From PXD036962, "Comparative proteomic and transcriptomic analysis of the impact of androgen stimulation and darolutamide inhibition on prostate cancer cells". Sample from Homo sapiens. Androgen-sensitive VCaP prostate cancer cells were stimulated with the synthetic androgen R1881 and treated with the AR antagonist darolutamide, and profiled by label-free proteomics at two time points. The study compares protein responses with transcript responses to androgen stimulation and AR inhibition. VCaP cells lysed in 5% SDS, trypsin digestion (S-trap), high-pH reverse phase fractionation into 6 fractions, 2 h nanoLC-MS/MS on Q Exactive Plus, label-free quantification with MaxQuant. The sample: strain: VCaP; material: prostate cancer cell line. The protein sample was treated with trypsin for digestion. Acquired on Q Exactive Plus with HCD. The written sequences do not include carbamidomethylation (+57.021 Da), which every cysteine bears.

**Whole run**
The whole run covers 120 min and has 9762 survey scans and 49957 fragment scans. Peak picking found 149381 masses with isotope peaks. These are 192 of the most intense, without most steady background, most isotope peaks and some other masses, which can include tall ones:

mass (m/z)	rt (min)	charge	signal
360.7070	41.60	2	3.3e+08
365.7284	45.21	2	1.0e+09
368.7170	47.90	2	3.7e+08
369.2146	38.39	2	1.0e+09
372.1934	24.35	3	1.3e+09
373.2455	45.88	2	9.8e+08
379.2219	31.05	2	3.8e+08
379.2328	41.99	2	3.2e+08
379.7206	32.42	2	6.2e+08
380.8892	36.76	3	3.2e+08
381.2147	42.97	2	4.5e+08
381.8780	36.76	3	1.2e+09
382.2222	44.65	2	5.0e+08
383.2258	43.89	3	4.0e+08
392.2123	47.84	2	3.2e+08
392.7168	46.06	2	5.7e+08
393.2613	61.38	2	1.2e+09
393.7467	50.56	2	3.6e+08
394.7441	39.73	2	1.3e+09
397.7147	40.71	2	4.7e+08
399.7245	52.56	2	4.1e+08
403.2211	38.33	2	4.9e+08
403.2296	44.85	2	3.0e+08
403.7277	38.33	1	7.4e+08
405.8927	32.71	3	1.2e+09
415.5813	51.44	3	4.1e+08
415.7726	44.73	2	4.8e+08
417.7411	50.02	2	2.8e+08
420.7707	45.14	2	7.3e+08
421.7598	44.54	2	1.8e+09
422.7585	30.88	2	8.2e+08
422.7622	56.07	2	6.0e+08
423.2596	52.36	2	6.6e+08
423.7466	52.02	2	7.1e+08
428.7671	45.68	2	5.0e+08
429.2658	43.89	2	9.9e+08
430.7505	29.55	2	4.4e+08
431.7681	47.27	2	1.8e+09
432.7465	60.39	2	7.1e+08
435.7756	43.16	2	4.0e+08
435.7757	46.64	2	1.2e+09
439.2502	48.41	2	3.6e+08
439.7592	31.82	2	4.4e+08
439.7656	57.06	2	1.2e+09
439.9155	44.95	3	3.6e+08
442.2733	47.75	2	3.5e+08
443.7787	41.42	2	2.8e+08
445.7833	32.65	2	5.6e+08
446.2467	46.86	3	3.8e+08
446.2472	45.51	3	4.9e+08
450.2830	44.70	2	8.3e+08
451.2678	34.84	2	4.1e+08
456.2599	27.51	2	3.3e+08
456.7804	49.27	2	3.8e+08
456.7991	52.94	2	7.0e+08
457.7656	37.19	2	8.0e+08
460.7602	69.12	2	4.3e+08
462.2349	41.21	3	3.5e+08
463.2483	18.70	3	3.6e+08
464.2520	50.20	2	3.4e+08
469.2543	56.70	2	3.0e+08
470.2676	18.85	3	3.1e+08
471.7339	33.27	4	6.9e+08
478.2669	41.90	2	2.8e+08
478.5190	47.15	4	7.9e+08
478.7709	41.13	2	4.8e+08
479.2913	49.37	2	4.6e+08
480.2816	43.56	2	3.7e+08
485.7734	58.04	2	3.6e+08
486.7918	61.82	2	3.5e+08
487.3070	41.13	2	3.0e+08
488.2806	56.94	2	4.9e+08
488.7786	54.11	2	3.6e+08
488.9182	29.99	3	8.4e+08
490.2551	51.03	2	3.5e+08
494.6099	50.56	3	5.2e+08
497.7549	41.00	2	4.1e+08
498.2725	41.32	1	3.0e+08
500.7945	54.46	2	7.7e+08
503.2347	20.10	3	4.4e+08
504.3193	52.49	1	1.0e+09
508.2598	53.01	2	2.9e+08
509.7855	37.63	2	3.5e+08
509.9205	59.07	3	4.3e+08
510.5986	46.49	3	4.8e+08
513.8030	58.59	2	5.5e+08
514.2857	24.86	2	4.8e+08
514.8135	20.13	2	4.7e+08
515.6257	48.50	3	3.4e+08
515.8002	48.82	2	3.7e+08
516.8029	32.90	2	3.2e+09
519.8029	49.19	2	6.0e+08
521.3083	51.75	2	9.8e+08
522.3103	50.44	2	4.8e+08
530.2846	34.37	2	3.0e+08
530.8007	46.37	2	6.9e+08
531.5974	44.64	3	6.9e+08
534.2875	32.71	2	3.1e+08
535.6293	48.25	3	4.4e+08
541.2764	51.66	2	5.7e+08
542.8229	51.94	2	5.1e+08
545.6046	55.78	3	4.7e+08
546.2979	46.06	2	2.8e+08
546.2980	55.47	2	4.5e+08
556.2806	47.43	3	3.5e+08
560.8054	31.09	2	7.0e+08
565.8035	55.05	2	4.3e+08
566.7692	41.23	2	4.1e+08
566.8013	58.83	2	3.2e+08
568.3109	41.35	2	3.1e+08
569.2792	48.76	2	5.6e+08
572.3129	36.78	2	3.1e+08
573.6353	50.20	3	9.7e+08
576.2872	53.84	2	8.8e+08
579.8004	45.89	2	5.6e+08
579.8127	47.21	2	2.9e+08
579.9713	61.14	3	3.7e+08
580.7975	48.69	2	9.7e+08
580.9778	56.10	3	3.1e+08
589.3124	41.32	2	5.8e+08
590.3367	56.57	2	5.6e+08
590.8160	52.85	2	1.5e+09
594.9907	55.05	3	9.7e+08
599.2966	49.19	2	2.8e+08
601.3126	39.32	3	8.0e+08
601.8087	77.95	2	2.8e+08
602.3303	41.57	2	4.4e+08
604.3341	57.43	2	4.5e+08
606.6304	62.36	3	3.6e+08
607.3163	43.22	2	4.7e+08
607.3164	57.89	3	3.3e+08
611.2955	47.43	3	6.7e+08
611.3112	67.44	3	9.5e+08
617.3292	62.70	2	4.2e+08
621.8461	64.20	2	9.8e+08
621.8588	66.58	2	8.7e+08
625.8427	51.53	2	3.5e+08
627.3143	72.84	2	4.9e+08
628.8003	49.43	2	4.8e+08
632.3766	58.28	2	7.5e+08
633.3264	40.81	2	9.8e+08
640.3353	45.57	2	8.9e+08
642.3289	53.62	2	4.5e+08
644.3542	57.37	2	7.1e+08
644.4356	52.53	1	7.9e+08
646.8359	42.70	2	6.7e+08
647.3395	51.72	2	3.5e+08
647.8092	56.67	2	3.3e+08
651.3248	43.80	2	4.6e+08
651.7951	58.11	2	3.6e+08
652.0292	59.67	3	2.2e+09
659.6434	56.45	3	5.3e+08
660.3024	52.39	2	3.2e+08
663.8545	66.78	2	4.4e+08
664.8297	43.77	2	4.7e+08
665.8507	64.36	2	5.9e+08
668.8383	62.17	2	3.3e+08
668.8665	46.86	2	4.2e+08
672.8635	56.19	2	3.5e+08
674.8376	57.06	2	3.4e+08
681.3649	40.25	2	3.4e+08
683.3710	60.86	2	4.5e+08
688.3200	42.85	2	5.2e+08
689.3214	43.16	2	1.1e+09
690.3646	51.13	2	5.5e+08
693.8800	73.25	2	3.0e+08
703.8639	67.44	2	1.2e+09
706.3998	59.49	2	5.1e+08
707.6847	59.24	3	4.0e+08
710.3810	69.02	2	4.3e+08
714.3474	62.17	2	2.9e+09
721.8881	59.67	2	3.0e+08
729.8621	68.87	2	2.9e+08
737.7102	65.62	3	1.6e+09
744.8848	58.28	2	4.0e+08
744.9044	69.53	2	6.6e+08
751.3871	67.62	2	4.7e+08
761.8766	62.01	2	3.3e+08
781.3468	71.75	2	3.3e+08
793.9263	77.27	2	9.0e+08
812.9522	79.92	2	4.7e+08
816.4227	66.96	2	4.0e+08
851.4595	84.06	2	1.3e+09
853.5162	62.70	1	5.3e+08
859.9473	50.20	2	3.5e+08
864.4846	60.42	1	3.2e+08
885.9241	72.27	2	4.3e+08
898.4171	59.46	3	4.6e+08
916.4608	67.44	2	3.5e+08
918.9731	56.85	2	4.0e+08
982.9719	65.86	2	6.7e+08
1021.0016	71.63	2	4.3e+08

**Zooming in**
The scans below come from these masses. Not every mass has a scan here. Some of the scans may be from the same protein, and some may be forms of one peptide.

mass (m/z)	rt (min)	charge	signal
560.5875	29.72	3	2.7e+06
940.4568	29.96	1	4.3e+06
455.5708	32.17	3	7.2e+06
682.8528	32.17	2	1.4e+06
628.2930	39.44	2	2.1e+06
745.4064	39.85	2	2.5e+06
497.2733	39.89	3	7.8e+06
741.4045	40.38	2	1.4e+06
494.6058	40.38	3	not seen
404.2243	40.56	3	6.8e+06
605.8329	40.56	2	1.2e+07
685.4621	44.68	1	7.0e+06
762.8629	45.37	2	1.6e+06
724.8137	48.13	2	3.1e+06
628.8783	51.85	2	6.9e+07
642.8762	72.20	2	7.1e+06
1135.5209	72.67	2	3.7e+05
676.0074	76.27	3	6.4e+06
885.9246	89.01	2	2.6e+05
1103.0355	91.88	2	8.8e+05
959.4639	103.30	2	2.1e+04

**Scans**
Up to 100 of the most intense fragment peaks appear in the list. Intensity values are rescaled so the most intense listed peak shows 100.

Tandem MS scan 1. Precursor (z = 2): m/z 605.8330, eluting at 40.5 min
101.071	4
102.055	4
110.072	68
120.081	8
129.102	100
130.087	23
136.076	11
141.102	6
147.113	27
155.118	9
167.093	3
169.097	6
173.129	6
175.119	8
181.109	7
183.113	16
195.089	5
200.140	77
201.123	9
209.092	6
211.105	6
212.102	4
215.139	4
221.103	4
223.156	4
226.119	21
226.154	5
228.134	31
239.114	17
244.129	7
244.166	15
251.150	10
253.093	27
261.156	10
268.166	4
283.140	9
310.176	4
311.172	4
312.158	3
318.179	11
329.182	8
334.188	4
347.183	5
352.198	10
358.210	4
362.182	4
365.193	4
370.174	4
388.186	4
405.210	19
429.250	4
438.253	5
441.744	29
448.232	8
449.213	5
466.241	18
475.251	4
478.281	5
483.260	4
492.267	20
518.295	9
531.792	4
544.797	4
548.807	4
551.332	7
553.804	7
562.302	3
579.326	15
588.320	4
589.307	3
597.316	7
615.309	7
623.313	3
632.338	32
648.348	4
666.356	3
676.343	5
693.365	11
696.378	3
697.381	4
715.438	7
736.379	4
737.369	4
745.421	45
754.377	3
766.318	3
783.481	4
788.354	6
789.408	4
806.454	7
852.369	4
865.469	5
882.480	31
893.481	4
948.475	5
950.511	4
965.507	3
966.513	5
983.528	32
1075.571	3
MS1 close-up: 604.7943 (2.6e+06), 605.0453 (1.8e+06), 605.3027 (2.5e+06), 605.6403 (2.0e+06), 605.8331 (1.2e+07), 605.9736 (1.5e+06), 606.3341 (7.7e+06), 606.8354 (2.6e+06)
Identified fragments: y1 +K at 147.113 | y2 +N at 261.156 | y3 +G at 318.179 | y4 +S at 405.210 | y5 +L at 518.295 | y6 +N at 632.338 | y7 +L at 745.421 | y8 +H at 882.480 | y8++ at 441.744 | y9 +T at 983.528 | y9++ at 492.267 | y10++ +L at 548.807 | b2 +NL at 228.134 | b3 +T at 329.182 | b4 +H at 466.241 | b5 +L at 579.326 | b6 +N at 693.365 | b7 +L at 806.454 | b8 +S at 893.481 | b9 +G at 950.511 | y1-H2O at 129.102 | y1-NH3 at 130.087 | y2-NH3 at 244.129 | y4-NH3 at 388.186 | y6-NH3 at 615.309 | y9-H2O++ at 483.260 | b3-H2O at 311.172 | b3-NH3 at 312.158 | b4-H2O at 448.232 | b4-NH3 at 449.213 | b5-NH3 at 562.302 | b6-NH3 at 676.343 | a2 at 200.140 | a5 at 551.332 | precursor-NH3++ at 597.316 | internal LS-CO at 173.129 | internal LS-H2O at 183.113 | internal LS at 201.123 | internal LT at 215.139 | internal TH-H2O at 221.103 | internal HL-CO at 223.156 | internal TH at 239.114 | internal HL at 251.150 | internal LTH-H2O at 334.188 | internal LTH at 352.198 | internal HLN at 365.193 | internal HLNL at 478.281 | imm H at 110.072
Peptide candidates:
  NLTHLNLSGNK 0.99
Protein: Acidic leucine-rich nuclear phosphoprotein 32 family member A (ANP32A, P39687) (or a close relative)

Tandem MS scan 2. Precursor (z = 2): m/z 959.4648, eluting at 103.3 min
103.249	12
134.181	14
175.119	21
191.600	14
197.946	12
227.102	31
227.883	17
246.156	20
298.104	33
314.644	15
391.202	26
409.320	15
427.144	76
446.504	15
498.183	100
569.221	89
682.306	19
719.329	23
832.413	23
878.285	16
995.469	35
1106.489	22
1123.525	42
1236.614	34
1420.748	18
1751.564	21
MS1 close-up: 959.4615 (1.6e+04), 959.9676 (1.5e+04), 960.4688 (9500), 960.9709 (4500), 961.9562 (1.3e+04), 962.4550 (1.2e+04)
Identified fragments: y1 +R at 175.119 | y2 +A at 246.156 | y6 at 719.329 | y7 +L at 832.413 | y8 +Y at 995.469 | y9 +Q at 1123.525 | y10 +I at 1236.614 | y12 +AL at 1420.748 | b3 +(+27.99)-GDP at 298.104 | b4 +E at 427.144 | b5 +A at 498.183 | b6 +A at 569.221 | b7 +L at 682.306 | internal PE at 227.102
Peptide candidates:
  (+27.99)-GDPEAALIQYLTNEEAR 0.90
Protein: RNA-binding protein 27 (RBM27, Q9P2N5)

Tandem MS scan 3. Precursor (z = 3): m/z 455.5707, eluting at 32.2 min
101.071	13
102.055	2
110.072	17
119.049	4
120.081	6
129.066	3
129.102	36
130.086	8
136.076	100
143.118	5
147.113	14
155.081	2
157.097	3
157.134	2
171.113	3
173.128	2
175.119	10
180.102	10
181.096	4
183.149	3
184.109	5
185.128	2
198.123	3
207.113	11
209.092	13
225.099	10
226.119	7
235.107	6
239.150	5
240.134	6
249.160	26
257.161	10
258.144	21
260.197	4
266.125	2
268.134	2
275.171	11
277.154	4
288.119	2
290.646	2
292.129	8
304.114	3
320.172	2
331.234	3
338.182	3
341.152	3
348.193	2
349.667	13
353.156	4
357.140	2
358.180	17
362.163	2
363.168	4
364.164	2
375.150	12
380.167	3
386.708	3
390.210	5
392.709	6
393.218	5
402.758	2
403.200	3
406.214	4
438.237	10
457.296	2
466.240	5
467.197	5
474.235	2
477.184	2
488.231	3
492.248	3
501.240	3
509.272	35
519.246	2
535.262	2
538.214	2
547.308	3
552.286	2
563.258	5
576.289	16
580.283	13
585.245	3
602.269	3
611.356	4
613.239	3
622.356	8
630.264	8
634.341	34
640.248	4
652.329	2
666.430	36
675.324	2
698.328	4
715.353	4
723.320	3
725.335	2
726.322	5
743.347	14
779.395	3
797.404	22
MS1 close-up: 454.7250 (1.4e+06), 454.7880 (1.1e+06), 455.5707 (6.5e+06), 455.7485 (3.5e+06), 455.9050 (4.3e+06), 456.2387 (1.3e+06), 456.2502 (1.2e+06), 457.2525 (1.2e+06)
Identified fragments: y1 +K at 147.113 | y2 +Q at 275.171 | y3 +Y at 438.237 | y4 +A at 509.272 | y5 +I at 622.356 | y6++ +Y at 393.218 | b3 +ISH at 338.182 | b4 +Q at 466.240 | b5 +N at 580.283 | b5++ at 290.646 | b6 +Y at 743.347 | y1-H2O at 129.102 | y1-NH3 at 130.086 | y2-H2O at 257.161 | y2-NH3 at 258.144 | y4-NH3 at 492.248 | b3-H2O at 320.172 | b5-NH3 at 563.258 | b6-H2O at 725.335 | b6-NH3 at 726.322 | b6-H2O++ at 363.168 | a2 at 173.128 | a5 at 552.286 | a6 at 715.353 | internal YIA at 348.193 | internal SHQ at 353.156 | internal HQN at 380.167 | internal SHQN at 467.197 | imm Q at 101.071 | imm H at 110.072 | imm Y at 136.076
Peptide candidates:
  ISHQNYIAYQK 0.99
Protein: Ubiquitin carboxyl-terminal hydrolase 48 (USP48, Q86UV5)

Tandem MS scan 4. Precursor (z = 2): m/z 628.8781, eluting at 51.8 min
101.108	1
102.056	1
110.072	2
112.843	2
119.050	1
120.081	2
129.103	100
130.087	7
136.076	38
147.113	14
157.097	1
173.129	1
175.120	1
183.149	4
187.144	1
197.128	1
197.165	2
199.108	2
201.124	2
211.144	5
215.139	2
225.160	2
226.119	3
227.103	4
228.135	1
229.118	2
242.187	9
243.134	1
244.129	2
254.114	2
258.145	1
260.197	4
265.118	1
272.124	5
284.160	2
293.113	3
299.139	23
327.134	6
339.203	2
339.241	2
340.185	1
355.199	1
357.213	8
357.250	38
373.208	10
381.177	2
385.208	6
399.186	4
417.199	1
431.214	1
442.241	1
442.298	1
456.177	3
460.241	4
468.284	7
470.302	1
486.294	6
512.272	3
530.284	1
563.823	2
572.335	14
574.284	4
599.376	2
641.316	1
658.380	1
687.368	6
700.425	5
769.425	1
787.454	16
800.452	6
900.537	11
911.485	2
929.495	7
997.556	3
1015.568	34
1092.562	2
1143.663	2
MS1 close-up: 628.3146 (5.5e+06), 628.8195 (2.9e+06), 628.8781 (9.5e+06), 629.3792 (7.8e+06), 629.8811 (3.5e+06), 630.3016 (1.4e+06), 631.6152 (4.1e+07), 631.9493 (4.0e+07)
Identified fragments: y1 +K at 147.113 | y2 +L at 260.197 | y3 +P at 357.250 | y4 +E at 486.294 | y5 +I at 599.376 | y6 +T at 700.425 | y7 +S at 787.454 | y8 +L at 900.537 | y9 +D at 1015.568 | y10 +K at 1143.663 | y10++ at 572.335 | b2 +IK at 242.187 | b3 +D at 357.213 | b4 +L at 470.302 | b6 +ST at 658.380 | b9 +IEP at 997.556 | y1-H2O at 129.103 | y1-NH3 at 130.087 | y3-H2O at 339.241 | y4-H2O at 468.284 | y10-NH3++ at 563.823 | b2-NH3 at 225.160 | b3-H2O at 339.203 | b3-NH3 at 340.185 | b8-NH3++ at 442.241 | internal DLST at 417.199 | internal STIE at 431.214 | imm K at 101.108 | imm E at 102.056
Peptide candidates:
  IKDLSTIEPLK 0.65
  LKDISTLEPLK 0.35
Protein: Acidic leucine-rich nuclear phosphoprotein 32 family member A (ANP32A, P39687) (or a close relative)

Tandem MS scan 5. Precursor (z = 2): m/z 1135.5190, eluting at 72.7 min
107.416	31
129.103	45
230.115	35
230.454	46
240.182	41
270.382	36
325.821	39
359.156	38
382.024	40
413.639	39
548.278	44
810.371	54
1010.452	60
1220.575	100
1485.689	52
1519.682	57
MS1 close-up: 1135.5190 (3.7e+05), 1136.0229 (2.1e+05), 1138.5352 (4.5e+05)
Identified fragments: y4 at 548.278 | y6 +DF at 810.371 | y8 +EA at 1010.452 | y10 +PI at 1220.575 | b2 +TQ at 230.115 | b3 +E at 359.156 | y1-H2O at 129.103
Peptide candidates:
  TQEGSAIDM(+15.99)TPIEADFSWQK 0.90
Protein: DENN domain-containing protein 4C (DENND4C, Q5VZ89)

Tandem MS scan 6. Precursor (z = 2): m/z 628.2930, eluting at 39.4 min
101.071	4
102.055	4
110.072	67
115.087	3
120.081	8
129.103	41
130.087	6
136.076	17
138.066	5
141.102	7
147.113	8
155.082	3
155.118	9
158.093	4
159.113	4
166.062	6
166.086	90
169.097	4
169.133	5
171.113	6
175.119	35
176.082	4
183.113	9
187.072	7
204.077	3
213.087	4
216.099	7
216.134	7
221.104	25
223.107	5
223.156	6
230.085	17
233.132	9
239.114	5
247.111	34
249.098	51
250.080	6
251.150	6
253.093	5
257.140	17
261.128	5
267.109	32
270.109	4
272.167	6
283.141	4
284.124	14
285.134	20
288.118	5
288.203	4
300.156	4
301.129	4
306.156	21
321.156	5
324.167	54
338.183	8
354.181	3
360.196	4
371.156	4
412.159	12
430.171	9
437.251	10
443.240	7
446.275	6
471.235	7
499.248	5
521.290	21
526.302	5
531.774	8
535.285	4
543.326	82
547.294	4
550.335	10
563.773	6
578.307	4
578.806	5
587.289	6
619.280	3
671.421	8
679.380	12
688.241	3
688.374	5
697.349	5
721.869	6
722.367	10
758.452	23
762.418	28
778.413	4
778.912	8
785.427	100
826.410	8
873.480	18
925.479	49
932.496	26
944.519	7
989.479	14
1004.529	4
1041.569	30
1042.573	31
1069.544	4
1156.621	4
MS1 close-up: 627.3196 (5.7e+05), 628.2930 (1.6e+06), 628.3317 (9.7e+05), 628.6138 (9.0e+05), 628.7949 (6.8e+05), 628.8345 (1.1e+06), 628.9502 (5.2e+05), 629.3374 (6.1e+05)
Identified fragments: y1 +R at 175.119 | y2 +Y at 338.183 | y3 +V at 437.251 | y4 +L at 550.335 | y5 +E at 679.380 | y6 +M(+15.99) at 826.410 | y7 +Y at 989.479 | y8++ +H at 563.773 | b2 +EH at 267.109 | b3 +Y at 430.171 | y1-NH3 at 158.093 | y2-NH3 at 321.156 | y6-CH4SO at 762.418 | y7-CH4SO at 925.479 | y8-CH4SO++ at 531.774 | b2-H2O at 249.098 | b3-H2O at 412.159 | b5-H2O at 688.241 | a1 at 102.055 | a2 at 239.114 | imm H at 110.072 | imm Y at 136.076
Peptide candidates:
  EHYM(+15.99)ELVYR 0.99
Protein: DNA-directed RNA polymerase I subunit RPA1 (POLR1A, O95602)
Probably mixed in: SVHFPGQAVGTR, charge 2, m/z 628.33; its peaks: b3 at 324.167 | b4 at 471.235 | y7 at 688.374 | y8 at 785.427 | y9 at 932.496

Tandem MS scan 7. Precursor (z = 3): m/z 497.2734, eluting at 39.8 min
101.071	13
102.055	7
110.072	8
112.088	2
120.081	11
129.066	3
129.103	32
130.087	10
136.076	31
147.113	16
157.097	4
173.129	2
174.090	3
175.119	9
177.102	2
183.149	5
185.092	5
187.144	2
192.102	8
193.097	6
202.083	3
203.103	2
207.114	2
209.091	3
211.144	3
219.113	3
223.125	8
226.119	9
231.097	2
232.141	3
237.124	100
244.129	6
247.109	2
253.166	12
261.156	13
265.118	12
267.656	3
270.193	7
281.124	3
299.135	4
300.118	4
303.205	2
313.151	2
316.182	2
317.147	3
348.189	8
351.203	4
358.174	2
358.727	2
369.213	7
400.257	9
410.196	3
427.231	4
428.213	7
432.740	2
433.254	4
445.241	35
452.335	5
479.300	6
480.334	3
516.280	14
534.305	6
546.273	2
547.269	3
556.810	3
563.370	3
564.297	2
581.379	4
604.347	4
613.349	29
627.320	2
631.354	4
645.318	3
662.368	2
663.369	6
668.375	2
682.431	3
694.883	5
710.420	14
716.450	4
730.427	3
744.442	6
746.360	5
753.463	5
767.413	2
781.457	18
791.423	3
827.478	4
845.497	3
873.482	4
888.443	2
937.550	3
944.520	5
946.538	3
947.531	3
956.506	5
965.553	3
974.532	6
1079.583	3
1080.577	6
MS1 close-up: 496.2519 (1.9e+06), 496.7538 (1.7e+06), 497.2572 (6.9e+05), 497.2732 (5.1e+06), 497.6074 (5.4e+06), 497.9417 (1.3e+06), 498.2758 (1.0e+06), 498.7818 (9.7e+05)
Identified fragments: y1 +K at 147.113 | y2 +N at 261.156 | y3 +S at 348.189 | y4 +P at 445.241 | y4++ at 223.125 | y5 +A at 516.280 | y6 +E at 645.318 | y9 +PIT at 956.506 | y10++ +R at 556.810 | y11++ +L at 613.349 | y12++ +Y at 694.883 | b2 +TY at 265.118 | b4 +LR at 534.305 | b4++ at 267.656 | b5 +P at 631.354 | b5++ at 316.182 | b6 +I at 744.442 | b7 +T at 845.497 | b8 +E at 974.532 | y1-H2O at 129.103 | y1-NH3 at 130.087 | y2-NH3 at 244.129 | y4-H2O at 427.231 | y4-NH3 at 428.213 | y11-H2O++ at 604.347 | b2-H2O at 247.109 | b7-H2O at 827.478 | a2 at 237.124 | a6 at 716.450 | a8 at 946.538 | internal PS-CO at 157.097 | internal PI-CO at 183.149 | internal PS at 185.092 | internal SN at 202.083 | internal TE-CO at 203.103 | internal PI at 211.144 | internal TE at 231.097 | internal LR at 270.193 | internal PSN-H2O at 281.124 | internal PSN at 299.135 | internal YLR at 433.254 | imm E at 102.055 | imm R-NH3 at 112.088 | imm Y at 136.076
Peptide candidates:
  TYLRPITEAPSNK 0.99
Protein: DENN domain-containing protein 4C (DENND4C, Q5VZ89)

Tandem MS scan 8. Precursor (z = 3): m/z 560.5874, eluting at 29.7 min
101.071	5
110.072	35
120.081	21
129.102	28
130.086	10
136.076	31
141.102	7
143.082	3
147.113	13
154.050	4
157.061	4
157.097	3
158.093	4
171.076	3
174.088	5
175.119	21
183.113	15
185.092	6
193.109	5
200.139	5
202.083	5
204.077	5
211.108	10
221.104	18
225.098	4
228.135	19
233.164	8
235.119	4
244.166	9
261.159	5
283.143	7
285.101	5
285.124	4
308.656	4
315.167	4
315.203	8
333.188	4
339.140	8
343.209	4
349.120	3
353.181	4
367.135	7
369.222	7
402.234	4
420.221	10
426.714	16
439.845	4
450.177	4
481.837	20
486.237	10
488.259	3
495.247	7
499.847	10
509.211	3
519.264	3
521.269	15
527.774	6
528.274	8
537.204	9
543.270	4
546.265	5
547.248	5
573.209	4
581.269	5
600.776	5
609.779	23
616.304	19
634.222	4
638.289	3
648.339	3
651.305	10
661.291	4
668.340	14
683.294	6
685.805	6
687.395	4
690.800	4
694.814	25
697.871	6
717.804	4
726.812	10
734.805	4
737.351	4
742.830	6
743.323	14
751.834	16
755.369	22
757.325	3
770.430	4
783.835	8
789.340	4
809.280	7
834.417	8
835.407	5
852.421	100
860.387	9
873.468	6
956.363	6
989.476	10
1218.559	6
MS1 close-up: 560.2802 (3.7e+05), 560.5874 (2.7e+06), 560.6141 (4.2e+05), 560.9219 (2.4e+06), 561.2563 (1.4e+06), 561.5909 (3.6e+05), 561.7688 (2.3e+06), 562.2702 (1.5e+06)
Identified fragments: y1 +R at 175.119 | y3 +GT at 333.188 | y4 +S at 420.221 | y5 +T at 521.269 | y6 +F at 668.340 | y7 +S at 755.369 | y8 +P at 852.421 | y8++ at 426.714 | y9 +H at 989.476 | y9++ at 495.247 | y11++ +GD at 581.269 | y12 +G at 1218.559 | y12++ at 609.779 | y13++ +M(+15.99) at 683.294 | y14++ +S at 726.812 | y15++ +N at 783.835 | b2 +IN at 228.135 | b3 +S at 315.167 | y1-NH3 at 158.093 | y6-NH3 at 651.305 | y7-H2O at 737.351 | y8-H2O at 834.417 | y9-H2O++ at 486.237 | y12-H2O++ at 600.776 | y14-CH4SO++ at 694.814 | y14-H2O++ at 717.804 | y15-CH4SO++ at 751.834 | b2-NH3 at 211.108 | a2 at 200.139 | internal PS-CO at 157.097 | internal NS-CO at 174.088 | internal PS at 185.092 | internal NS at 202.083 | internal HP at 235.119 | internal NSM(+15.99) at 349.120 | internal GGDH at 367.135 | imm H at 110.072 | imm F at 120.081
Peptide candidates:
  INSM(+15.99)GGDHPSFTSGTR 0.99
Protein: Zinc finger protein 318 (ZNF318, Q5VUA4)

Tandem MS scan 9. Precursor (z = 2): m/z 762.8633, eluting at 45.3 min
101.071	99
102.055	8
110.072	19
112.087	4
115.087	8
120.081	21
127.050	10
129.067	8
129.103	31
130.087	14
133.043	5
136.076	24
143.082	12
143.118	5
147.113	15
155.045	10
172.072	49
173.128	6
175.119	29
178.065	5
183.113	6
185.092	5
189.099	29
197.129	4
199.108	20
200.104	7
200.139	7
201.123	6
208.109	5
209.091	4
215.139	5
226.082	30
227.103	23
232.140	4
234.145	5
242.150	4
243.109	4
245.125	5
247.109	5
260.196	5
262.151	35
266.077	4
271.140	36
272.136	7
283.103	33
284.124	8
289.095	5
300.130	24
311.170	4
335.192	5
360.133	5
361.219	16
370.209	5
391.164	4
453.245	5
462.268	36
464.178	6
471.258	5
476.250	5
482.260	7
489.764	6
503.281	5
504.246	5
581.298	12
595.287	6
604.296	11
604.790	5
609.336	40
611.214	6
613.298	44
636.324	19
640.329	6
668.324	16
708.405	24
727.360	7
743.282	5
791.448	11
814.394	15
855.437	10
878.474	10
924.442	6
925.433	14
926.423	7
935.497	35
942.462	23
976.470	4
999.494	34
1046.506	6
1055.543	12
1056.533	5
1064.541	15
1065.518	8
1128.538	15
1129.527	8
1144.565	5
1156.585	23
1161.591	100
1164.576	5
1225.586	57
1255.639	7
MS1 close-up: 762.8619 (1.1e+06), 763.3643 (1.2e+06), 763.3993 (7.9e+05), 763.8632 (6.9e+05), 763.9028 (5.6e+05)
Identified fragments: y1 +R at 175.119 | y2 +S at 262.151 | y3 +V at 361.219 | y4 +T at 462.268 | y5 +F at 609.336 | y6 +V at 708.405 | y7 +M(+15.99) at 855.437 | y9 +GS at 999.494 | y10 +E at 1128.538 | y11 +P at 1225.586 | y11++ at 613.298 | b2 +GN at 172.072 | b3 +Q at 300.130 | y2-NH3 at 245.125 | y8-CH4SO at 878.474 | y9-CH4SO at 935.497 | y10-CH4SO at 1064.541 | y11-CH4SO at 1161.591 | y11-CH4SO++ at 581.298 | y11-H2O++ at 604.296 | y11-NH3++ at 604.790 | y12-H2O++ at 668.324 | b2-NH3 at 155.045 | b3-NH3 at 283.103 | a3 at 272.136 | internal PEG at 284.124 | internal GSM(+15.99)V at 391.164 | imm Q at 101.071 | imm E at 102.055 | imm R-NH3 at 112.087 | imm F at 120.081
Peptide candidates:
  GNQPEGSM(+15.99)VFTVSR 0.99
Protein: E3 ubiquitin-protein ligase DTX3L (DTX3L, Q8TDB6)

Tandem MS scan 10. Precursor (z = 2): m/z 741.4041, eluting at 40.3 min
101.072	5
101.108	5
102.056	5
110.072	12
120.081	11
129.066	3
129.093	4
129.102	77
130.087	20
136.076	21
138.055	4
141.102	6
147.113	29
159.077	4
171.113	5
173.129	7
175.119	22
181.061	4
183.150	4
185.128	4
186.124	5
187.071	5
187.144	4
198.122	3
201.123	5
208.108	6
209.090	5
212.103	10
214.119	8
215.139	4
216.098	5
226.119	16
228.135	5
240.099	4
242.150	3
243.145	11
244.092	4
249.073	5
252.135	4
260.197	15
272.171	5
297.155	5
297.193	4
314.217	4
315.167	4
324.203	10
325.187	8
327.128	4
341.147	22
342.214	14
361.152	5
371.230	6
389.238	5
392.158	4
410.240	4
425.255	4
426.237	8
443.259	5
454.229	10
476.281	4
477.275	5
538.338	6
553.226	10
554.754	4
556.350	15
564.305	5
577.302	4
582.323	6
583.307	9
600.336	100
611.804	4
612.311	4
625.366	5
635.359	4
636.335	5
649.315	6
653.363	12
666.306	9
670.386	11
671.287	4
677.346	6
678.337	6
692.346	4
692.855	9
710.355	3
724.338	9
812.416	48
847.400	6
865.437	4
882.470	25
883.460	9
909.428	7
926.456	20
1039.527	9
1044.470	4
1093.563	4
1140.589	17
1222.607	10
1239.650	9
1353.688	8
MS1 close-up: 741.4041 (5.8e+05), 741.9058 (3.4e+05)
Identified fragments: y1 +K at 147.113 | y2 +I at 260.197 | y3 +E at 389.238 | y5 +PN at 600.336 | y7 +PD at 812.416 | y8 +N at 926.456 | y9 +L at 1039.527 | y10 +T at 1140.589 | y11 +V at 1239.650 | y12 +N at 1353.688 | y12++ at 677.346 | b2 +KN at 243.145 | b3 +V at 342.214 | b4 +T at 443.259 | b5 +L at 556.350 | b6 +N at 670.386 | b8 +PD at 882.470 | b10 +PN at 1093.563 | b11 +E at 1222.607 | b11++ at 611.804 | y1-H2O at 129.102 | y1-NH3 at 130.087 | y3-H2O at 371.230 | y5-H2O at 582.323 | y5-NH3 at 583.307 | y8-NH3 at 909.428 | b2-NH3 at 226.119 | b3-H2O at 324.203 | b3-NH3 at 325.187 | b4-H2O at 425.255 | b4-NH3 at 426.237 | b5-H2O at 538.338 | b6-NH3 at 653.363 | b8-NH3 at 865.437 | a1 at 101.108 | a3 at 314.217 | internal VT-CO at 173.129 | internal NV-CO at 186.124 | internal TL-CO at 187.144 | internal VT at 201.123 | internal NP at 212.103 | internal NV at 214.119 | internal TL at 215.139 | internal NE-CO at 216.098 | internal LN at 228.135 | internal NE at 244.092 | internal NVT-H2O at 297.155 | internal NVT at 315.167 | internal NPD at 327.128 | internal PNE at 341.147 | internal PNEI at 454.229 | internal PDPNE at 553.226 | internal PDPNEI at 666.306 | imm E at 102.056 | b11++ isotope at 612.311
Peptide candidates:
  KNVTLNPDPNEIK 0.99
Protein: Isopentenyl-diphosphate Delta-isomerase 1 (IDI1, Q13907)

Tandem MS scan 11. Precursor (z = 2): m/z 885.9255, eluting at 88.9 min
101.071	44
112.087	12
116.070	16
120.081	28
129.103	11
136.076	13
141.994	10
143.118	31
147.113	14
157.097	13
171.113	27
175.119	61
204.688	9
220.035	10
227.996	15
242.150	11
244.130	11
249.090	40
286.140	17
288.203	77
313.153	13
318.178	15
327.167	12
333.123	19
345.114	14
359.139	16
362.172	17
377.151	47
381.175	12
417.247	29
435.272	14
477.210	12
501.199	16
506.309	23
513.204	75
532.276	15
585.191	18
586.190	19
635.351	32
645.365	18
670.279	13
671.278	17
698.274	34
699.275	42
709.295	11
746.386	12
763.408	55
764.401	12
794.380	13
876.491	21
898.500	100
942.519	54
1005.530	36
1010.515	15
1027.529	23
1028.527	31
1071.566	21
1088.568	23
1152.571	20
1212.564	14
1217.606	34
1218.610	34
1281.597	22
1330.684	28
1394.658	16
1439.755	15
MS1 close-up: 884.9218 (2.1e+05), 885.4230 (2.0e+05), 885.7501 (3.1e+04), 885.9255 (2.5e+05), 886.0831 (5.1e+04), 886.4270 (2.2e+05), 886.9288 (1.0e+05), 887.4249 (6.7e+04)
Identified fragments: y1 +R at 175.119 | y2 +L at 288.203 | y3 +F at 435.272 | y4 +A at 506.309 | y5 +E at 635.351 | y6 +Q at 763.408 | y7 +I at 876.491 | y8 +E at 1005.530 | y9 +M(+15.99) at 1152.571 | b2 +M(+15.99)T at 249.090 | b3 +Q at 377.151 | y6-NH3 at 746.386 | y9-CH4SO at 1088.568 | b3-CH4SO at 313.153 | b3-H2O at 359.139 | imm Q at 101.071 | imm R-NH3 at 112.087 | imm F at 120.081
Peptide candidates:
  M(+15.99)TQLEM(+15.99)EIQEAFLR 0.99
Protein: DENN domain-containing protein 4C (DENND4C, Q5VZ89)

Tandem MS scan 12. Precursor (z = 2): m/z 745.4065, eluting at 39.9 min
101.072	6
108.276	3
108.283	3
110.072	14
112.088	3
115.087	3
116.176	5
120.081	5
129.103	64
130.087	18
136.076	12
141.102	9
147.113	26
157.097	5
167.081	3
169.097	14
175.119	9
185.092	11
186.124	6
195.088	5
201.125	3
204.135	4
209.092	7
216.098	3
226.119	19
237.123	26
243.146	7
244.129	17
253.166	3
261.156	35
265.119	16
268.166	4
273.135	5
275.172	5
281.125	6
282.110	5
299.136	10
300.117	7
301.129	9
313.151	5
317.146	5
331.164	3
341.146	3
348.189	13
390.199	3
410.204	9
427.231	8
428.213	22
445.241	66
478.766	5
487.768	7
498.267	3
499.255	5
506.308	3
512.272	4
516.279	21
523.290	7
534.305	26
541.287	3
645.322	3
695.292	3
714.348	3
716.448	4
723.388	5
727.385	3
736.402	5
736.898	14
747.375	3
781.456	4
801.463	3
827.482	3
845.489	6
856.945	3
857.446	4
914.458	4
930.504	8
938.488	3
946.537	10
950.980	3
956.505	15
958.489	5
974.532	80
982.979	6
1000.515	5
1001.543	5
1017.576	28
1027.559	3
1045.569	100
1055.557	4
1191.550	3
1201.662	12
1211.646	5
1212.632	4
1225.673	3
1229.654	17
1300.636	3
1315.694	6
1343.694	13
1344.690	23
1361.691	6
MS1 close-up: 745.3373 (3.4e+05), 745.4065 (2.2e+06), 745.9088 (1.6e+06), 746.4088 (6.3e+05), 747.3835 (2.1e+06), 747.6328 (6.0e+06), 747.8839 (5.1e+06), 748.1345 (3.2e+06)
The same neutral mass as scan 7, at another charge and at about the same time. The peaks in common include that scan's b8, y1, y2, y3, y4, y5, y6 and y9.
Identified fragments: y1 +K at 147.113 | y2 +N at 261.156 | y3 +S at 348.189 | y4 +P at 445.241 | y5 +A at 516.279 | y6 +E at 645.322 | y9 +PIT at 956.505 | b2 +TY at 265.119 | b4 +LR at 534.305 | b7 +PIT at 845.489 | b8 +E at 974.532 | b8++ at 487.768 | b9 +A at 1045.569 | b9++ at 523.290 | b11 +PS at 1229.654 | b12 +N at 1343.694 | y1-H2O at 129.103 | y1-NH3 at 130.087 | y2-H2O at 243.146 | y2-NH3 at 244.129 | y3-NH3 at 331.164 | y4-H2O at 427.231 | y4-NH3 at 428.213 | y5-H2O at 498.267 | y5-NH3 at 499.255 | y9-H2O at 938.488 | b7-H2O at 827.482 | b8-H2O++ at 478.766 | b9-H2O at 1027.559 | b11-H2O at 1211.646 | b11-NH3 at 1212.632 | a2 at 237.123 | a4 at 506.308 | a8 at 946.537 | a9 at 1017.576 | a11 at 1201.662 | a12 at 1315.694 | precursor-H2O++ at 736.402 | precursor-NH3++ at 736.898 | internal AP-CO at 141.102 | internal PS-CO at 157.097 | internal PS-H2O at 167.081 | internal AP at 169.097 | internal PS at 185.092 | internal PSN-H2O at 281.125 | internal PSN at 299.136 | internal PITEA at 512.272 | imm R-NH3 at 112.088 | imm Y at 136.076
Peptide candidates:
  TYLRPITEAPSNK 0.99
Protein: DENN domain-containing protein 4C (DENND4C, Q5VZ89)

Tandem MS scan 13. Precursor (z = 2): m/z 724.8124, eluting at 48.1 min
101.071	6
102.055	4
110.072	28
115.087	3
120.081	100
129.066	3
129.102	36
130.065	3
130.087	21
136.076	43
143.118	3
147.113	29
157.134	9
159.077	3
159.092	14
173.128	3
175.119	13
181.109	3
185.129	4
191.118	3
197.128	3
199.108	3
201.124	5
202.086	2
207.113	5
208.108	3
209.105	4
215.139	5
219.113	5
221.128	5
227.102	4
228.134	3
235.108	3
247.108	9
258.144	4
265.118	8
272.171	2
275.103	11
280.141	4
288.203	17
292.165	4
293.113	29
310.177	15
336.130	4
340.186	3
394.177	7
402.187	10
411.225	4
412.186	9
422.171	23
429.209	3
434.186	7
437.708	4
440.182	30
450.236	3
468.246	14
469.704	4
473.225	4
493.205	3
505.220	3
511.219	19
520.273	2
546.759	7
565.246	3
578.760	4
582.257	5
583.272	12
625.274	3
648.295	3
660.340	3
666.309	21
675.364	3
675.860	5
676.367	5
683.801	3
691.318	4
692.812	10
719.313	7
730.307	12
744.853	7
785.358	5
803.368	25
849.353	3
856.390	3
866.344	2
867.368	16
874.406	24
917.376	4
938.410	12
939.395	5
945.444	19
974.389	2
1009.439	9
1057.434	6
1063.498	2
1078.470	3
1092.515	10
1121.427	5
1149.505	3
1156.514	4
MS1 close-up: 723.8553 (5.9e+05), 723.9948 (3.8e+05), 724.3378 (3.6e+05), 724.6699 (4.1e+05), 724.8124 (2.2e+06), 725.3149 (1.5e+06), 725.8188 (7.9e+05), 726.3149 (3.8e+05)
Identified fragments: y1 +K at 147.113 | y2 +Y at 310.177 | y3 +T at 411.225 | y4 +G at 468.246 | y5 +D at 583.272 | y6 +M(+15.99) at 730.307 | y7 +H at 867.368 | y7++ at 434.186 | y8 +A at 938.410 | y8++ at 469.704 | y9 +A at 1009.439 | y9++ at 505.220 | y10 +F at 1156.514 | y10++ at 578.760 | b2 +(+27.99)-YT at 293.113 | b3 +F at 440.182 | b4 +A at 511.219 | b5 +A at 582.257 | b6 +H at 719.313 | b7 +M(+15.99) at 866.344 | y1-H2O at 129.102 | y1-NH3 at 130.087 | y2-H2O at 292.165 | y4-H2O at 450.236 | y6-CH4SO at 666.309 | y7-CH4SO at 803.368 | y7-H2O at 849.353 | y7-CH4SO++ at 402.187 | y8-CH4SO at 874.406 | y8-CH4SO++ at 437.708 | y9-CH4SO at 945.444 | y9-CH4SO++ at 473.225 | y10-CH4SO at 1092.515 | y10-CH4SO++ at 546.759 | b2-H2O at 275.103 | b3-H2O at 422.171 | b4-H2O at 493.205 | b8-CH4SO at 917.376 | b10-H2O at 1121.427 | a2 at 265.118 | a3 at 412.186 | a6 at 691.318 | precursor-CH4SO++ at 692.812 | internal GT at 159.077 | internal AH-CO at 181.109 | internal FA-CO at 191.118 | internal AH at 209.105 | internal FA at 219.113 | internal AAH at 280.141 | imm H at 110.072 | imm F at 120.081 | imm Y at 136.076
Peptide candidates:
  (+27.99)-YTFAAHM(+15.99)DGTYK 0.90
Protein: Transmembrane emp24 domain-containing protein 2 (TMED2, Q15363)

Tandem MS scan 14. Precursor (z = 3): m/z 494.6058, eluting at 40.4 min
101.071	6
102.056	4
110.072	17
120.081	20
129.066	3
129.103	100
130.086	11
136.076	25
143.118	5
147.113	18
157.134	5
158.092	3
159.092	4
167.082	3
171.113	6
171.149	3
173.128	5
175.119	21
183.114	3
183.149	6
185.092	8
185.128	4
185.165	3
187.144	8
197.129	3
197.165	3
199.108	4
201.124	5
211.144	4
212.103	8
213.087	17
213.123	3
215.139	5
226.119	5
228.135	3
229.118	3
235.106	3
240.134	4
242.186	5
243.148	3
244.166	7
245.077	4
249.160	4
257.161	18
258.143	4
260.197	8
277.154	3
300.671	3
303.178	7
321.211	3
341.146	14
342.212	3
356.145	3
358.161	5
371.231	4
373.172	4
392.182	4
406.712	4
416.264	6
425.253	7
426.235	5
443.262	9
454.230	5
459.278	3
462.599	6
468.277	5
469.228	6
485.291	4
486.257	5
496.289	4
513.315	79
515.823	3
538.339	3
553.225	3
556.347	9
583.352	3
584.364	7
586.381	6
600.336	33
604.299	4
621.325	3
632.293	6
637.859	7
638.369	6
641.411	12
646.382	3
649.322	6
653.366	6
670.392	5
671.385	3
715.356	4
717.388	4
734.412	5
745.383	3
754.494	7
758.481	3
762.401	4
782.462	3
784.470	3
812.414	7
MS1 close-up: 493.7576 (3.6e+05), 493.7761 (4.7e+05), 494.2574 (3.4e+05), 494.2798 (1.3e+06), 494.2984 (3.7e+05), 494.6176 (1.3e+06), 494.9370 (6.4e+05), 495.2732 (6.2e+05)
The same neutral mass as scan 10, in a different charge state and at about the same time. Shared peaks include that scan's b3, b4, b5, b6, y1, y2, y5 and y7.
Identified fragments: y1 +K at 147.113 | y2 +I at 260.197 | y5 +PNE at 600.336 | y5++ at 300.671 | y6 +D at 715.356 | y7 +P at 812.414 | y7++ at 406.712 | b2 +KN at 243.148 | b3 +V at 342.212 | b4 +T at 443.262 | b5 +L at 556.347 | b6 +N at 670.392 | y1-H2O at 129.103 | y1-NH3 at 130.086 | y2-H2O at 242.186 | y3-H2O at 371.231 | y4-NH3 at 486.257 | b2-NH3 at 226.119 | b4-H2O at 425.253 | b4-NH3 at 426.235 | b5-H2O at 538.339 | b6-NH3 at 653.366 | imm E at 102.056
Peptide candidates:
  KNVTLNPDPNEIK 0.99
Protein: Isopentenyl-diphosphate Delta-isomerase 1 (IDI1, Q13907)

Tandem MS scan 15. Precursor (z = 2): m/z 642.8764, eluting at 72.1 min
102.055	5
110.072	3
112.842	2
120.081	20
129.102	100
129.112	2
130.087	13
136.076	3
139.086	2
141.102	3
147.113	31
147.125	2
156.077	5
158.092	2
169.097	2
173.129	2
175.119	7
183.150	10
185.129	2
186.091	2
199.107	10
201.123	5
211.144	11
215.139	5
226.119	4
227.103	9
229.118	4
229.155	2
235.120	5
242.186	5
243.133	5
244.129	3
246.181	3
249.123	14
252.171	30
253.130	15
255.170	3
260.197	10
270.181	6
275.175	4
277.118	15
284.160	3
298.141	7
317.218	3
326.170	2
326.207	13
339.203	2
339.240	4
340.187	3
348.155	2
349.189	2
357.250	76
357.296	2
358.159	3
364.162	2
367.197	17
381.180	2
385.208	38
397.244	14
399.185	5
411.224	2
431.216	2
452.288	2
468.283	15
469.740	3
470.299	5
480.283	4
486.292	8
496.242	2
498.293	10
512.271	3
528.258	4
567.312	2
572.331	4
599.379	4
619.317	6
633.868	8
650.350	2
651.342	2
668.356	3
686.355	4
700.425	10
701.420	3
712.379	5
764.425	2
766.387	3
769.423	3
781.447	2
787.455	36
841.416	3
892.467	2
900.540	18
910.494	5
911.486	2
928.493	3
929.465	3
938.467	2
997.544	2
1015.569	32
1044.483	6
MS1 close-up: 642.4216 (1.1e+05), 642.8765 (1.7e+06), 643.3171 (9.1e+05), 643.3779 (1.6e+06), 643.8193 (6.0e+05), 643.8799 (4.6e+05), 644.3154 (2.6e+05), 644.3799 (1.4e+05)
Identified fragments: y1 +K at 147.113 | y2 +L at 260.197 | y3 +P at 357.250 | y4 +E at 486.292 | y5 +I at 599.379 | y6 +T at 700.425 | y7 +S at 787.455 | y8 +L at 900.540 | y9 +D at 1015.569 | y10++ +K at 572.331 | b2 +(+27.99)-IK at 270.181 | b3 +D at 385.208 | b4 +L at 498.293 | b8 at 928.493 | y1-H2O at 129.102 | y1-NH3 at 130.087 | y3-H2O at 339.240 | y4-H2O at 468.283 | b2-H2O at 252.171 | b3-H2O at 367.197 | b4-H2O at 480.283 | b5-H2O at 567.312 | b5-H2O++ at 284.160 | b6-H2O at 668.356 | b7-H2O at 781.447 | b8-H2O at 910.494 | a2 at 242.186 | a4 at 470.299 | precursor-H2O++ at 633.868 | internal LS-CO at 173.129 | internal PL-CO at 183.150 | internal EP-CO at 199.107 | internal LS at 201.123 | internal PL at 211.144 | internal TI at 215.139 | internal EP at 227.103 | internal DL at 229.118 | internal IE at 243.133 | internal KD at 244.129 | internal IEP at 340.187 | internal STIE at 431.216 | imm E at 102.055
Peptide candidates:
  (+27.99)-IKDLSTIEPLK 0.45
  (+27.99)-LKDISTLEPLK 0.45
Protein: Acidic leucine-rich nuclear phosphoprotein 32 family member A (ANP32A, P39687) (or a close relative)

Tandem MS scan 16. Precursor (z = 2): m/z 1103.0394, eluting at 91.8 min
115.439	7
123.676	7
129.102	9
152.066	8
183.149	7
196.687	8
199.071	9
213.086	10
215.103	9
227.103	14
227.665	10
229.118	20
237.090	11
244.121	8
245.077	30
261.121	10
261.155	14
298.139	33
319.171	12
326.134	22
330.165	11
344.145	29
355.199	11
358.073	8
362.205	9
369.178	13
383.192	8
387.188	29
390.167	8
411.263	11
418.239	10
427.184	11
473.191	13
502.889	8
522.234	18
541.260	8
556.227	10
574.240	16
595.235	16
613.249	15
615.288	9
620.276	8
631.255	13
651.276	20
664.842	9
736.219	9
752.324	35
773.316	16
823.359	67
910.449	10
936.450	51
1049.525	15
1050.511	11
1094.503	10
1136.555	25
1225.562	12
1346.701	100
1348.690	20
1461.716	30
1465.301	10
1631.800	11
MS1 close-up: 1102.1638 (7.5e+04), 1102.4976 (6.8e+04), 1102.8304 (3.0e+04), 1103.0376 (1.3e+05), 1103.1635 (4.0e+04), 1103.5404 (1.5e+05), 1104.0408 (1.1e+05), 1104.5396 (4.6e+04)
Identified fragments: y3 +GGK at 261.155 | y4 +T at 362.205 | y5 +C at 522.234 | y6 +E at 651.276 | y7 +T at 752.324 | y8 +A at 823.359 | y9 +L at 936.450 | y10 +L at 1049.525 | y11 +S at 1136.555 | y13 +PL at 1346.701 | y14 +D at 1461.716 | y16 +GL at 1631.800 | b2 +ED at 245.077 | b3 +V at 344.145 | b4 +E at 473.191 | b5 +T at 574.240 | b6 +G at 631.255 | y1-H2O at 129.102 | y13-H2O++ at 664.842 | b3-H2O at 326.134 | b5-H2O at 556.227 | b6-H2O at 613.249 | precursor-NH3++ at 1094.503 | internal DP at 213.086 | internal DV at 215.103 | internal VE at 229.118 | internal VET at 330.165 | internal GLDP at 383.192 | internal VETG at 387.188 | internal PLSL at 411.263
Peptide candidates:
  EDVETGLDPLSLLATECTGGK 0.99
Protein: DENN domain-containing protein 4C (DENND4C, Q5VZ89)

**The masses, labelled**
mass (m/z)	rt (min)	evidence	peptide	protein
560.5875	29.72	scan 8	INSM(+15.99)GGDHPSFTSGTR	ZNF318
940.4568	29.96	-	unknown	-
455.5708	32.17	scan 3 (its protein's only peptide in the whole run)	ISHQNYIAYQK	USP48 (rests on one peptide)
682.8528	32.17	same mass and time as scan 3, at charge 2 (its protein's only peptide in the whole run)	ISHQNYIAYQK	USP48 (rests on one peptide)
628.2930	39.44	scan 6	EHYM(+15.99)ELVYR	POLR1A
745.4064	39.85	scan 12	TYLRPITEAPSNK	DENND4C
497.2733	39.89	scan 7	TYLRPITEAPSNK	DENND4C
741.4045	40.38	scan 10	KNVTLNPDPNEIK	IDI1
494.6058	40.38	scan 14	KNVTLNPDPNEIK	IDI1
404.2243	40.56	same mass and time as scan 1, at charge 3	NLTHLNLSGNK	ANP32A (or a close relative)
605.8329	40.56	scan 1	NLTHLNLSGNK	ANP32A (or a close relative)
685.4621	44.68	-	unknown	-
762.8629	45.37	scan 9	GNQPEGSM(+15.99)VFTVSR	DTX3L
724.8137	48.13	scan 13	(+27.99)-YTFAAHM(+15.99)DGTYK	TMED2
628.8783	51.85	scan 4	IKDLSTIEPLK (I or L uncertain)	ANP32A (or a close relative)
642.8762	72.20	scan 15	(+27.99)-IKDLSTIEPLK (I or L uncertain)	ANP32A (or a close relative)
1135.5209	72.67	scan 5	TQEGSAIDM(+15.99)TPIEADFSWQK	DENND4C
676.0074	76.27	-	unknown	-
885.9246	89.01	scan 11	M(+15.99)TQLEM(+15.99)EIQEAFLR	DENND4C
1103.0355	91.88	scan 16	EDVETGLDPLSLLATECTGGK	DENND4C
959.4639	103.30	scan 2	(+27.99)-GDPEAALIQYLTNEEAR	RBM27

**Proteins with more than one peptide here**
- Scans 1, 4 and 15: 2 peptides of Acidic leucine-rich nuclear phosphoprotein 32 family member A (ANP32A, P39687). These scans cover residues 89-110 of its 249 residues. Each could also come from a close relative.
- Scans 5, 7, 11, 12 and 16: 4 peptides of DENN domain-containing protein 4C (DENND4C, Q5VZ89). These scans cover residues 534-553, 555-568, 579-591 and 1195-1215 of its 1909 residues.